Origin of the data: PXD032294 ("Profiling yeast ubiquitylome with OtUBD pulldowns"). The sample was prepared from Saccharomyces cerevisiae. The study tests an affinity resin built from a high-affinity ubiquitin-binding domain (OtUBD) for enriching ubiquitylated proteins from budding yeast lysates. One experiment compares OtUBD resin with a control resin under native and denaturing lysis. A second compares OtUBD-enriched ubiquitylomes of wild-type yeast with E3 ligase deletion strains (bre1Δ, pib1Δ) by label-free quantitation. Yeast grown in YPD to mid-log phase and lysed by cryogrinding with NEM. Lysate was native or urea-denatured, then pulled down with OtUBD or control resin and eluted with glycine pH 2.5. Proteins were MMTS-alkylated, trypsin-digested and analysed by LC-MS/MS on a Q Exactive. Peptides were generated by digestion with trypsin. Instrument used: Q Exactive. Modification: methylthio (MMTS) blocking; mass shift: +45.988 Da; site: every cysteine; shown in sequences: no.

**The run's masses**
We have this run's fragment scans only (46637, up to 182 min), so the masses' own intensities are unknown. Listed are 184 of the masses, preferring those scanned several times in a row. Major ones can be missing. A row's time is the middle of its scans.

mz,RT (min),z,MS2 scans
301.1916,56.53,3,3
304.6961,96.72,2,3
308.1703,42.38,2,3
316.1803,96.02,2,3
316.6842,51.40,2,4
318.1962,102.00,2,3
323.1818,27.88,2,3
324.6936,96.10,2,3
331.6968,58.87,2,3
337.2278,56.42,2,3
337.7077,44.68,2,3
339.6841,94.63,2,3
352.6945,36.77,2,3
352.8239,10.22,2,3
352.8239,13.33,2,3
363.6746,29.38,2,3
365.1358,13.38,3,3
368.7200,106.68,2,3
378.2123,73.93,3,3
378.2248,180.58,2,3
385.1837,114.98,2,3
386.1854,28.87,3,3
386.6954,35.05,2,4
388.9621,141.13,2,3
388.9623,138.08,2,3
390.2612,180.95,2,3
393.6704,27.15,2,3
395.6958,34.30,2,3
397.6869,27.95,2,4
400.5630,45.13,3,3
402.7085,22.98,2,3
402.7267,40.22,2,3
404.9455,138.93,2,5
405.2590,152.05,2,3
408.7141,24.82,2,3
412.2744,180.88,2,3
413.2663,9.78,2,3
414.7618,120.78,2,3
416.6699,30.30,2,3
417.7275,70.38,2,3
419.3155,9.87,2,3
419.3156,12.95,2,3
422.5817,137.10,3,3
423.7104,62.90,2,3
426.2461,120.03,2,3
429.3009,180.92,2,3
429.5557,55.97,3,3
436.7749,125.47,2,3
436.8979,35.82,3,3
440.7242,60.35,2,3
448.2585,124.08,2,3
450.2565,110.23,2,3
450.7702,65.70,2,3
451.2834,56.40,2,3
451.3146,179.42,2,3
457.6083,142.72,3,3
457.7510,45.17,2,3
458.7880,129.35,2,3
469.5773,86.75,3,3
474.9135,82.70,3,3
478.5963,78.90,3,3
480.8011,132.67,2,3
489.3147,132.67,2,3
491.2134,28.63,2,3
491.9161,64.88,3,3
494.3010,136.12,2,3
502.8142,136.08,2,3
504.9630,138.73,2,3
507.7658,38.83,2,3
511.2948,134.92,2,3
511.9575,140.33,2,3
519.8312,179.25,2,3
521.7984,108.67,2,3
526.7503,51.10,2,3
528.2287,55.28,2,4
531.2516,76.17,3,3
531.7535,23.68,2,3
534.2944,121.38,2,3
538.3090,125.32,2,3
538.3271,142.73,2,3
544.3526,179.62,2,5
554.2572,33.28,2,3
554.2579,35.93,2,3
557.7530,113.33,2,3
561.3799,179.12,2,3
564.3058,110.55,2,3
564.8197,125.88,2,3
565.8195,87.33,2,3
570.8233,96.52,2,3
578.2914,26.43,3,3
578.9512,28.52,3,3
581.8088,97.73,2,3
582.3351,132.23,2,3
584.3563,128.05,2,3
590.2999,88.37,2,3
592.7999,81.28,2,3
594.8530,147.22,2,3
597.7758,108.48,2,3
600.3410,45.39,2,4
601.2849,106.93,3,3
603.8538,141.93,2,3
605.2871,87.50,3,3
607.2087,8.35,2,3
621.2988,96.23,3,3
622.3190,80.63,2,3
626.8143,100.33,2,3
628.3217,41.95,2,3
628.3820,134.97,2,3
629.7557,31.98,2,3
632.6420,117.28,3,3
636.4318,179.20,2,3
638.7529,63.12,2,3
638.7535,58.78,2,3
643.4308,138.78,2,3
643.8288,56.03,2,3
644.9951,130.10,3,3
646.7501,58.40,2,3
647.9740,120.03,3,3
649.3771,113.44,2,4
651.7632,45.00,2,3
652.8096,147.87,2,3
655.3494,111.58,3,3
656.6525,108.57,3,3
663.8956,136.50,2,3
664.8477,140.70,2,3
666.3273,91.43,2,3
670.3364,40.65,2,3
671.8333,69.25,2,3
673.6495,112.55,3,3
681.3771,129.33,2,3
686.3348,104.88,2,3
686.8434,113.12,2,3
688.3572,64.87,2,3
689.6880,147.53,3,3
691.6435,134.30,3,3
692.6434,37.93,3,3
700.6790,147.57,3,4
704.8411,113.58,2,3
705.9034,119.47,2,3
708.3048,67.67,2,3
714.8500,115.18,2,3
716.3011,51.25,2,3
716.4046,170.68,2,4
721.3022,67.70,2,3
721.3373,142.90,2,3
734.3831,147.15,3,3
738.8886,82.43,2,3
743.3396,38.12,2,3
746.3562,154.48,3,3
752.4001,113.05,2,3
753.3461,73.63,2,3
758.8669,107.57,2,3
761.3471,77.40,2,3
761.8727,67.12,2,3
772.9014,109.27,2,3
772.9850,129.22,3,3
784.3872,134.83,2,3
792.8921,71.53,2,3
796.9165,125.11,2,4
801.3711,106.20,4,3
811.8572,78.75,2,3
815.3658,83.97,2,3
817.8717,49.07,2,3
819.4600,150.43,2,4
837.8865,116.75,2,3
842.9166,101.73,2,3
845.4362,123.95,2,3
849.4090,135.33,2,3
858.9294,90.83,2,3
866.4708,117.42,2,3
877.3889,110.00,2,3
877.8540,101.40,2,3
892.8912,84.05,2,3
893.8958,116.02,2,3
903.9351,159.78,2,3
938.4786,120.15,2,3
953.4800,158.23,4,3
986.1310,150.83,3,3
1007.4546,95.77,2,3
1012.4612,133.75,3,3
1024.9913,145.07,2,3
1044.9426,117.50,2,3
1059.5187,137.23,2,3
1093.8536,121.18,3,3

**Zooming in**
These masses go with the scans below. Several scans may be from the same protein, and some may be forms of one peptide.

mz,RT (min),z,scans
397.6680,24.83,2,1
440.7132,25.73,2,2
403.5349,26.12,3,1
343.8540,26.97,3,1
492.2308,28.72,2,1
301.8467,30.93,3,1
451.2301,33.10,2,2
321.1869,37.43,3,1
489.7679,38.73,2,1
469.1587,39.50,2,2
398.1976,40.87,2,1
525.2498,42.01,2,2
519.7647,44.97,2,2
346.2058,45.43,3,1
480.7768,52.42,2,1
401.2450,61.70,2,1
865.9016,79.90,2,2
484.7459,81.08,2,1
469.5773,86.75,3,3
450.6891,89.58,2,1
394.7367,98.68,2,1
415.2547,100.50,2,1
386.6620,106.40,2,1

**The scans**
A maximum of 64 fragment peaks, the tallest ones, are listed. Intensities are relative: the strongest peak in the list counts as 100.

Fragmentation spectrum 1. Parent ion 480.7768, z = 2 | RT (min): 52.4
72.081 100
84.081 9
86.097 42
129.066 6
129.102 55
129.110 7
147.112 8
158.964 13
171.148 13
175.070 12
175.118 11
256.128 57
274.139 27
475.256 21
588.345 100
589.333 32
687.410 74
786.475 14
Fragment assignments:
mz,ion
175.118,y1 +R
475.256,y4 +QAT
588.345,y5 +L
687.410,y6 +V
786.475,y7 +V
175.070,b2 +SS
274.139,b3 +V
256.128,b3-H2O
72.081,immonium V
86.097,immonium L/I
Putative IDs:
  SSVVLQATR 99%
Source protein: Elongator complex protein 1 (IKI3, Q06706)

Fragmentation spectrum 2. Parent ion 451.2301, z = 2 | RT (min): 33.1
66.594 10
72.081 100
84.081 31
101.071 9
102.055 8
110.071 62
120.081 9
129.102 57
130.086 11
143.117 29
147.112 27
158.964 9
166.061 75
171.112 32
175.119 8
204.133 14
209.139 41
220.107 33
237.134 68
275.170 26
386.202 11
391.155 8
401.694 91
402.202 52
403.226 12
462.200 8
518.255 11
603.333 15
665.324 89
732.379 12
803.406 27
Fragment assignments:
mz,ion
147.112,y1 +K
204.133,y2 +G
275.170,y3 +A
403.226,y4 +Q
518.255,y5 +D
665.324,y6 +F
401.694,y7^2+ +H
237.134,b2 +VH
129.102,y1-H2O
130.086,y1-NH3
386.202,y4-NH3
209.139,a2
462.200,FDQA internal
72.081,immonium V
84.081,immonium K-NH3
101.071,immonium Q
110.071,immonium H
120.081,immonium F
Putative IDs:
  VHFDQAGK 99%
Source protein: Large ribosomal subunit protein eL13B (RPL13B, P40212) (or a close relative)

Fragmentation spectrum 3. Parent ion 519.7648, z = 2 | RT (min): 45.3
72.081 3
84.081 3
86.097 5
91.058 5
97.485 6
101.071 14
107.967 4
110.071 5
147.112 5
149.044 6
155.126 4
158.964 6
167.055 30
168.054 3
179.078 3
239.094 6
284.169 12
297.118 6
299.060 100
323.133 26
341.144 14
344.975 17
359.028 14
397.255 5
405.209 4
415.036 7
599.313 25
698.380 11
Fragment assignments:
mz,ion
147.112,y1 +K
284.169,y2 +H
397.255,y3 +I
599.313,y5 +SD
698.380,y6 +V
341.144,b3 +[Gln->pyro-Glu]-QTQ
405.209,y7-NH3^2+
323.133,b3-H2O
72.081,immonium V
84.081,immonium K-NH3
86.097,immonium L/I
101.071,immonium Q
110.071,immonium H
Putative IDs:
  [Gln->pyro-Glu]-QTQVSDIHK 99%
Source protein: Elongator complex protein 2 (ELP2, P42935)

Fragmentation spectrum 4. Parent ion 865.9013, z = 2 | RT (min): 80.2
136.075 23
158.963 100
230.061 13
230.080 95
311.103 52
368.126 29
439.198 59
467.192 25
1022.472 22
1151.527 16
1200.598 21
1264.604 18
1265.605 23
Fragment assignments:
mz,ion
1022.472,y9
1151.527,y10 +E
1264.604,y11 +I
311.103,b2 +YM[Oxidation]
368.126,b3 +G
467.192,b4 +V
1200.598,y11-CH4SO
439.198,a4
136.075,immonium Y
1265.605,y11 isotope
Putative IDs:
  YM[Oxidation]GVIEGM[Oxidation]QITEAEK 90%
Source protein: Broad-specificity phosphatase YOR283W (YOR283W, Q12040)

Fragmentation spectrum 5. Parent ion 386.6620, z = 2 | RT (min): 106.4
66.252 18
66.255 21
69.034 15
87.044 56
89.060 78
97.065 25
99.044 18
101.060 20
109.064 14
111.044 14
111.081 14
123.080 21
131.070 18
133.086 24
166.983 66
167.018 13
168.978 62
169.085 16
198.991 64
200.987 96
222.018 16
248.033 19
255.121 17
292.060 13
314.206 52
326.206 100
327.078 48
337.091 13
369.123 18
Fragment assignments: none
Putative IDs: not identified

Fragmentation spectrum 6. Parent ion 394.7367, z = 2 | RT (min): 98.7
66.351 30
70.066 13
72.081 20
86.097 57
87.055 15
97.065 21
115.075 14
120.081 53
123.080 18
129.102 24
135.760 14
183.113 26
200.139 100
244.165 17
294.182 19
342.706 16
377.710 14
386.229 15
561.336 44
Fragment assignments: none
Putative IDs: no peptide assigned

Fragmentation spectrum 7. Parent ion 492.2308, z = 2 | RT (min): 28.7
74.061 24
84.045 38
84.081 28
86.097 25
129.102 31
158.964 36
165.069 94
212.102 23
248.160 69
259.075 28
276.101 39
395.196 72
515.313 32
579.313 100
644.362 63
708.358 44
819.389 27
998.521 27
Fragment assignments:
mz,ion
248.160,y2 +TK
395.196,y3 +M[Oxidation]
579.313,y5 +AI
708.358,y6 +E
276.101,b2 +M[Oxidation]Q
129.102,y1-H2O
644.362,y6-CH4SO
819.389,y7-NH3
212.102,b2-CH4SO
259.075,b2-NH3
74.061,immonium T
84.045,immonium E-H2O
84.081,immonium K-NH3
86.097,immonium L/I
Putative IDs:
  M[Oxidation]QEAIM[Oxidation]TK 99%
Source protein: Hsp90 co-chaperone Cdc37 (CDC37, P06101)

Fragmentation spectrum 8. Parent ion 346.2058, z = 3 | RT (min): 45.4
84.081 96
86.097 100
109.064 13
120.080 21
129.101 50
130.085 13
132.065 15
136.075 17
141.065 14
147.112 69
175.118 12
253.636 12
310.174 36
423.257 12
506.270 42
Fragment assignments:
mz,ion
147.112,y1 +K
310.174,y2 +Y
423.257,y3 +L
129.101,b2^2+ +KK
130.085,y1-NH3
84.081,immonium K-NH3
86.097,immonium L/I
136.075,immonium Y
Putative IDs:
  KKLDELYK 55%
  KSIEVGIYK 30%
More than one sequence is compatible with the scan.
Source protein: Hsp90 co-chaperone Cdc37 (CDC37, P06101), if the peptide is right

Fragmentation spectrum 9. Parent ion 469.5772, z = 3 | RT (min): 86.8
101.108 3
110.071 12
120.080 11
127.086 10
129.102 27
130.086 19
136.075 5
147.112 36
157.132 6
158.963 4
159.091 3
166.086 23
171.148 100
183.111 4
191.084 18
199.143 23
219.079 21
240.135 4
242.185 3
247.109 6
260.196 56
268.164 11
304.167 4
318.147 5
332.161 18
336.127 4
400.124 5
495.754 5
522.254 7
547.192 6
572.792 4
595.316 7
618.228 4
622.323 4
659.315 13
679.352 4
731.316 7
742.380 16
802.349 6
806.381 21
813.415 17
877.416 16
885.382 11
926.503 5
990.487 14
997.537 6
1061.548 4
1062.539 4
Fragment assignments:
mz,ion
147.112,y1 +K
260.196,y2 +I
522.254,y4 +M[Oxidation]D
659.315,y5 +H
806.381,y6 +F
877.416,y7 +A
495.754,y8^2+ +L
1061.548,y9 +A
199.143,b2 +VV
129.102,y1-H2O
130.086,y1-NH3
242.185,y2-H2O
595.316,y5-CH4SO
742.380,y6-CH4SO
813.415,y7-CH4SO
926.503,y8-CH4SO
997.537,y9-CH4SO
171.148,a2
191.084,M[Oxidation]A-CO internal
219.079,M[Oxidation]A internal
247.109,VM[Oxidation] internal
318.147,VM[Oxidation]A internal
332.161,M[Oxidation]AL internal
400.124,HM[Oxidation]D internal
547.192,FHM[Oxidation]D internal
101.108,immonium K
110.071,immonium H
120.080,immonium F
Putative IDs:
  VVM[Oxidation]ALAFHM[Oxidation]DIK 99%
Source protein: ATP-dependent RNA helicase eIF4A (TIF1, P10081)

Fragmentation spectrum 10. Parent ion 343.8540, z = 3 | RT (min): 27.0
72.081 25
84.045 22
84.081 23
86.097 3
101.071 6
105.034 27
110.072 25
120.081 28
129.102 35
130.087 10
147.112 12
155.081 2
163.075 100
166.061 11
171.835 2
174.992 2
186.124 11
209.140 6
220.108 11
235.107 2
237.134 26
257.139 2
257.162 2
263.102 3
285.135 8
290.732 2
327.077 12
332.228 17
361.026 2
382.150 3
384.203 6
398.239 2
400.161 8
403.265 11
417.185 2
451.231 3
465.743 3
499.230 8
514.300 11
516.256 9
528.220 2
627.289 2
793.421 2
Relative to scan 2, the neutral mass is about 128.09 Da heavier. Shared peaks include that scan's b2 and y1. Moved by the same mass, divided by the ion's charge: scan 2's y2 to 332.228 (y3 here), y3 to 403.265 (y4 here), y6 to 793.421 (y7 here), y7^2+ to 465.743 (y8^2+ here).
Fragment assignments:
mz,ion
147.112,y1 +K
332.228,y3 +GK
403.265,y4 +A
793.421,y7 +FDQ
465.743,y8^2+ +H
237.134,b2 +VH
384.203,b3 +F
499.230,b4 +D
627.289,b5 +Q
129.102,y1-H2O
130.087,y1-NH3
514.300,y5-NH3
209.140,a2
257.162,AGK internal
400.161,HFD internal
528.220,HFDQ internal
72.081,immonium V
84.045,immonium Q-NH3
84.081,immonium K-NH3
101.071,immonium Q
110.072,immonium H
120.081,immonium F
Putative IDs:
  VHFDQAGKK 99%
Source protein: Large ribosomal subunit protein eL13B (RPL13B, P40212) (or a close relative)

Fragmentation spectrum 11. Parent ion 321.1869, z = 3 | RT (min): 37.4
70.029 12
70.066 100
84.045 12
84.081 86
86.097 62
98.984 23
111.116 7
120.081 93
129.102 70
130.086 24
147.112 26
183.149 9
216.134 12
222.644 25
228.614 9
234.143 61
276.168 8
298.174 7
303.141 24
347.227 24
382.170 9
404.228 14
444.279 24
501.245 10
Fragment assignments:
mz,ion
147.112,y1 +K
234.143,y2 +S
347.227,y3 +I
444.279,y4 +P
222.644,y4^2+
276.168,b2 +FK
404.228,b3 +Q
129.102,y1-H2O
130.086,y1-NH3
216.134,y2-H2O
501.245,b4-NH3
298.174,PIS internal
70.066,immonium P
84.045,immonium Q-NH3
84.081,immonium K-NH3
86.097,immonium L/I
120.081,immonium F
Putative IDs:
  FKQNPISK 99%
Source protein: Rab GDP-dissociation inhibitor (GDI1, P39958)

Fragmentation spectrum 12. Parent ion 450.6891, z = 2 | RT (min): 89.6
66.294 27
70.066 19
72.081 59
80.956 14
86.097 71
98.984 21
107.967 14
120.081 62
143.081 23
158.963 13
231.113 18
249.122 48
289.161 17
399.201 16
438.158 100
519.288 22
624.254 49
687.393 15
Fragment assignments:
mz,ion
289.161,y3 +GGR
438.158,y4 +C
624.254,y6 +SV
249.122,a2
72.081,immonium V
120.081,immonium F
Putative IDs:
  EFSVCGGR 90%
Source protein: S-formylglutathione hydrolase (YJL068C, P40363)

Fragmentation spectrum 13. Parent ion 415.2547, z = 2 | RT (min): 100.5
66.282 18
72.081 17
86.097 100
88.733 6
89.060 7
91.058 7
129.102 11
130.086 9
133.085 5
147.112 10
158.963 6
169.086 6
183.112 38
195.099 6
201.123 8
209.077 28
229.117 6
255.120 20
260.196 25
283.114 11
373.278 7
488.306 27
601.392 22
Fragment assignments:
mz,ion
147.112,y1 +K
260.196,y2 +L
373.278,y3 +I
488.306,y4 +D
601.392,y5 +I
229.117,b2 +EV
129.102,y1-H2O
130.086,y1-NH3
201.123,a2
72.081,immonium V
86.097,immonium L/I
Putative IDs:
  EVIDILK 30%
  EVLDILK 30%
  EVLDLLK 30%
Leucine and isoleucine cannot be told apart here.
Source protein: Elongator complex protein 1 (IKI3, Q06706) (or a close relative)

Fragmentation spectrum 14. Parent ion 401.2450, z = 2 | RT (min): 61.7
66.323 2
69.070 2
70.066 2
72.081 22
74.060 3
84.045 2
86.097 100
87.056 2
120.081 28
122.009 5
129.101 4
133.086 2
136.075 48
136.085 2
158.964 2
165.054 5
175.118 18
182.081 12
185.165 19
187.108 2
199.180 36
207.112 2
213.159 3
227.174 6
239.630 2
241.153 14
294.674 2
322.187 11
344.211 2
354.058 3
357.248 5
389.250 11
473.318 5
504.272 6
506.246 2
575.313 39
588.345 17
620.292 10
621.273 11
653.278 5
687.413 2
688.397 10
Fragment assignments:
mz,ion
175.118,y1 +R
389.250,y3 +TL
504.272,y4 +D
575.313,y5 +A
688.397,y6 +I
227.174,b2 +II
199.180,a2
74.060,immonium T
86.097,immonium L/I
Putative IDs:
  IIADTLR 99%
Source protein: DNA-directed RNA polymerase I subunit RPA135 (RPA135, P22138)

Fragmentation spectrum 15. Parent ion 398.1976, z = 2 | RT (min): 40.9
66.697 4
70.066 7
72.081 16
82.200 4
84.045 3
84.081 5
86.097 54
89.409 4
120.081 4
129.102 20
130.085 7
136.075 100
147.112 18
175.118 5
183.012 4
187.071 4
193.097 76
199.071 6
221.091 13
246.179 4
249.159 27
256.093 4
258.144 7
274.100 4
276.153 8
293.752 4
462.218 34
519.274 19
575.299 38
Fragment assignments:
mz,ion
147.112,y1 +K
276.153,y2 +E
462.218,y4 +GE
575.299,y5 +L
221.091,b2 +GY
129.102,y1-H2O
130.085,y1-NH3
258.144,y2-H2O
193.097,a2
187.071,GE internal
84.045,immonium E-H2O
84.081,immonium K-NH3
86.097,immonium L/I
136.075,immonium Y
Putative IDs:
  GYLGEEK 95%
Source protein: S-formylglutathione hydrolase (YJL068C, P40363)

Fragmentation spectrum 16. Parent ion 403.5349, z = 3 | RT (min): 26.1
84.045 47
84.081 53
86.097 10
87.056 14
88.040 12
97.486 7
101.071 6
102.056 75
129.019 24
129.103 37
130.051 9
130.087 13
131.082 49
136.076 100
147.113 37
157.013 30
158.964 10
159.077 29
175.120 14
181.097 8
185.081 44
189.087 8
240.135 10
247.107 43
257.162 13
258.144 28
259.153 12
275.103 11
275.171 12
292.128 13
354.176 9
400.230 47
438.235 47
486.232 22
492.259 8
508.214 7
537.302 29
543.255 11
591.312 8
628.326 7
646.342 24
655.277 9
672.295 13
Fragment assignments:
mz,ion
147.113,y1 +K
275.171,y2 +Q
438.235,y3 +Y
537.302,y4 +V
257.162,b3 +KGA
486.232,b5 +ND
543.255,b6 +G
672.295,b7 +E
129.103,y1-H2O
130.087,y1-NH3
258.144,y2-NH3
240.135,b3-NH3
354.176,b4-NH3
655.277,b7-NH3
84.045,immonium E-H2O
84.081,immonium K-NH3
87.056,immonium N
88.040,immonium D
101.071,immonium Q
102.056,immonium E
136.076,immonium Y
Putative IDs:
  KGANDGEVYQK 99%
Source protein: Proteasome subunit alpha type-3 (PRE9, P23638)

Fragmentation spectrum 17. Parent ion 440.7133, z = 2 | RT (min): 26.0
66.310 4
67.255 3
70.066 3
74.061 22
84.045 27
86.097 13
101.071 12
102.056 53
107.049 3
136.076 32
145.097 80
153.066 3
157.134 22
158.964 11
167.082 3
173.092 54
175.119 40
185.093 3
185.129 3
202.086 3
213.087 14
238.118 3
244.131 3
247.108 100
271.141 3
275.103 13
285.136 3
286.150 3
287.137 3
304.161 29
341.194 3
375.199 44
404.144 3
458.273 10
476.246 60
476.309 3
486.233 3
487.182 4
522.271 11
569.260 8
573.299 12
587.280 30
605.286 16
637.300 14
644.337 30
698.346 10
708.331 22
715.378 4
Fragment assignments:
mz,ion
175.119,y1 +R
522.271,y4 +TVM[Oxidation]
637.300,y5 +D
708.331,y6 +A
173.092,b2 +TA
244.131,b3 +A
458.273,y4-CH4SO
573.299,y5-CH4SO
644.337,y6-CH4SO
715.378,y7-CH4SO
74.061,a1
145.097,a2
Putative IDs:
  TAADTVM[Oxidation]R 99%
Source protein: Asparagine synthetase [glutamine-hydrolyzing] 2 (ASN2, P49090)

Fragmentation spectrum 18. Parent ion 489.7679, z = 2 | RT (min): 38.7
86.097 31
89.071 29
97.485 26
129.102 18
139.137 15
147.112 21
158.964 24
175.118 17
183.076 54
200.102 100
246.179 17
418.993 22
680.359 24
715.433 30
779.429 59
Fragment assignments:
mz,ion
147.112,y1 +K
246.179,y2 +V
680.359,y6
779.429,y7 +V
200.102,b2 +AQ
129.102,y1-H2O
715.433,y7-CH4SO
183.076,b2-NH3
Putative IDs:
  AQVVTM[Oxidation]SVK 99%
Source protein: DNA-directed RNA polymerase III subunit RPC5 (RPC37, P36121)

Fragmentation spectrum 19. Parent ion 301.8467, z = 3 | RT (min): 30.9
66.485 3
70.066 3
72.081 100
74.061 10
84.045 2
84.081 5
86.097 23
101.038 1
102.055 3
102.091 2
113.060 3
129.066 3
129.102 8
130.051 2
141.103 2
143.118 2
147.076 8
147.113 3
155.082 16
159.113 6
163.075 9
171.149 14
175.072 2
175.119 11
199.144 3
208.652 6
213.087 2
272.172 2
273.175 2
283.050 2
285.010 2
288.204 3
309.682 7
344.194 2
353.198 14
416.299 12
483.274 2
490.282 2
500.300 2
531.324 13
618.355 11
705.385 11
Fragment assignments:
mz,ion
175.119,y1 +R
416.299,y3 +LK
208.652,y3^2+
531.324,y4 +D
618.355,y5 +S
309.682,y5^2+
705.385,y6 +S
353.198,y6^2+
199.144,b2 +VV
344.194,y6-H2O^2+
171.149,a2
147.076,SS-CO internal
175.072,SS internal
72.081,immonium V
84.081,immonium K-NH3
86.097,immonium L/I
Putative IDs:
  VVSSDLKR 99%
Source protein: Broad-specificity phosphatase YOR283W (YOR283W, Q12040)

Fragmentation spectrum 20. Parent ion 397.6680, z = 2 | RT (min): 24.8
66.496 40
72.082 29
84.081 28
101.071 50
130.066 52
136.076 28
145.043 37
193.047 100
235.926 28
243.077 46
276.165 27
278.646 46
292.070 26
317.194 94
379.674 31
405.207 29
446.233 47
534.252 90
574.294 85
Fragment assignments:
mz,ion
317.194,y3 +AAR
446.233,y4 +E
574.294,y5 +Q
278.646,y5-H2O^2+
193.047,a2
101.071,immonium Q
Putative IDs:
  ACQEAAR 95%
Source protein: Mitochondrial intermembrane space cysteine motif-containing protein MIX17 (MIX17, Q03667)

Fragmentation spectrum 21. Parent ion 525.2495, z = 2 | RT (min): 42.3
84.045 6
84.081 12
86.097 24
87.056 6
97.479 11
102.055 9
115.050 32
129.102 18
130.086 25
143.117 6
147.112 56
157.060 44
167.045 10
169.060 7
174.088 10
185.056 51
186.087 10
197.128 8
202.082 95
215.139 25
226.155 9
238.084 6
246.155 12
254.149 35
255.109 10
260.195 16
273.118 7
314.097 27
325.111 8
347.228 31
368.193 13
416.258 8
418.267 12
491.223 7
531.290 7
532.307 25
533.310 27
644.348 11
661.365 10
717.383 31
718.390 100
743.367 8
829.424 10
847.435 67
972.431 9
Fragment assignments: none
Putative IDs: no reliable match

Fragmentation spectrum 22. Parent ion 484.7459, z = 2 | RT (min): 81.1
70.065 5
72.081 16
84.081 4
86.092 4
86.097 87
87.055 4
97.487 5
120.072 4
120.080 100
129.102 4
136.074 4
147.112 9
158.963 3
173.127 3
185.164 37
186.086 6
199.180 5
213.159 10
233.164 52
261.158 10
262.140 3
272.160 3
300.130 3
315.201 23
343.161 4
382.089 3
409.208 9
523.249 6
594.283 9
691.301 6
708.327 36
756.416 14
Fragment assignments:
mz,ion
147.112,y1 +K
262.140,y2 +D
409.208,y3 +F
523.249,y4 +N
594.283,y5 +A
708.327,y6 +N
261.158,b2 +FL
129.102,y1-H2O
691.301,y6-NH3
233.164,a2
186.086,NA internal
300.130,NAN internal
84.081,immonium K-NH3
86.097,immonium L/I
87.055,immonium N
120.080,immonium F
Putative IDs:
  FLNANFDK 99%
Source protein: Hsp90 co-chaperone Cdc37 (CDC37, P06101)

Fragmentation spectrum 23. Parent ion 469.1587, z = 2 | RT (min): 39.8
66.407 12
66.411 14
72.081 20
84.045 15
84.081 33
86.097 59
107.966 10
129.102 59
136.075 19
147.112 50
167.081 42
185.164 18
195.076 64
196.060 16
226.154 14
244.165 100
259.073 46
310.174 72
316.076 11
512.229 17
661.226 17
Fragment assignments:
mz,ion
147.112,y1 +K
310.174,y2 +Y
512.229,y4 +SD
661.226,y5 +C
129.102,y1-H2O
259.073,b2-H2O
84.045,immonium E-H2O
84.081,immonium K-NH3
136.075,immonium Y
Putative IDs:
  EM[Oxidation]CSDYK 99%
Source protein: Asparagine synthetase [glutamine-hydrolyzing] 2 (ASN2, P49090)

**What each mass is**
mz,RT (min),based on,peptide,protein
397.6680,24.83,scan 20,ACQEAAR,MIX17
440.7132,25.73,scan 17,TAADTVM[Oxidation]R,ASN2
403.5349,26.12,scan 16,KGANDGEVYQK,PRE9
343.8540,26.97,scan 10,VHFDQAGKK,RPL13B (or a close relative)
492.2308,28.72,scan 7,M[Oxidation]QEAIM[Oxidation]TK,CDC37
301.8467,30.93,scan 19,VVSSDLKR,YOR283W
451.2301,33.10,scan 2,VHFDQAGK,RPL13B (or a close relative)
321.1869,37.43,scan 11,FKQNPISK,GDI1
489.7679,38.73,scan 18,AQVVTM[Oxidation]SVK,RPC37
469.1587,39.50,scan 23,EM[Oxidation]CSDYK,ASN2
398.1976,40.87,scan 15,GYLGEEK,YJL068C
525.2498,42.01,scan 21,unknown,-
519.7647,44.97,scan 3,[Gln->pyro-Glu]-QTQVSDIHK,ELP2
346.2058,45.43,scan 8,KKLDELYK (uncertain),"CDC37, if the peptide is right"
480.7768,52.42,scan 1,SSVVLQATR,IKI3
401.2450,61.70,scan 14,IIADTLR,RPA135
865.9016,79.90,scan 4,YM[Oxidation]GVIEGM[Oxidation]QITEAEK,YOR283W
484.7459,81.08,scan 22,FLNANFDK,CDC37
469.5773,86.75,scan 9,VVM[Oxidation]ALAFHM[Oxidation]DIK,TIF1
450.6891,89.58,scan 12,EFSVCGGR,YJL068C
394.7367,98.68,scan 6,unknown,-
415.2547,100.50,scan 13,EVIDILK (I or L uncertain),IKI3 (or a close relative)
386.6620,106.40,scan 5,unknown,-

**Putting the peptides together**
- Scans 1 and 13: 2 peptides of Elongator complex protein 1 (IKI3, Q06706). These scans cover residues 725-733 and 1298-1304 of its 1349 residues. 1 of the peptides could also come from a close relative.
- Scans 2 and 10: 2 peptides of Large ribosomal subunit protein eL13B (RPL13B, P40212). These scans cover residues 24-32 of its 199 residues. Each could also come from a close relative.
- Scans 4 and 19: 2 peptides of Broad-specificity phosphatase YOR283W (YOR283W, Q12040). These scans cover residues 68-75 and 104-118 of its 230 residues.
- Scans 7 and 22: 2 peptides of Hsp90 co-chaperone Cdc37 (CDC37, P06101). These scans cover residues 87-94 and 415-422 of its 506 residues. Scan 8 may belong here too.
- Scans 12 and 15: 2 peptides of S-formylglutathione hydrolase (YJL068C, P40363). These scans cover residues 6-13 and 204-210 of its 299 residues.
- Scans 17 and 23: 2 peptides of Asparagine synthetase [glutamine-hydrolyzing] 2 (ASN2, P49090). These scans cover residues 85-91 and 538-545 of its 572 residues.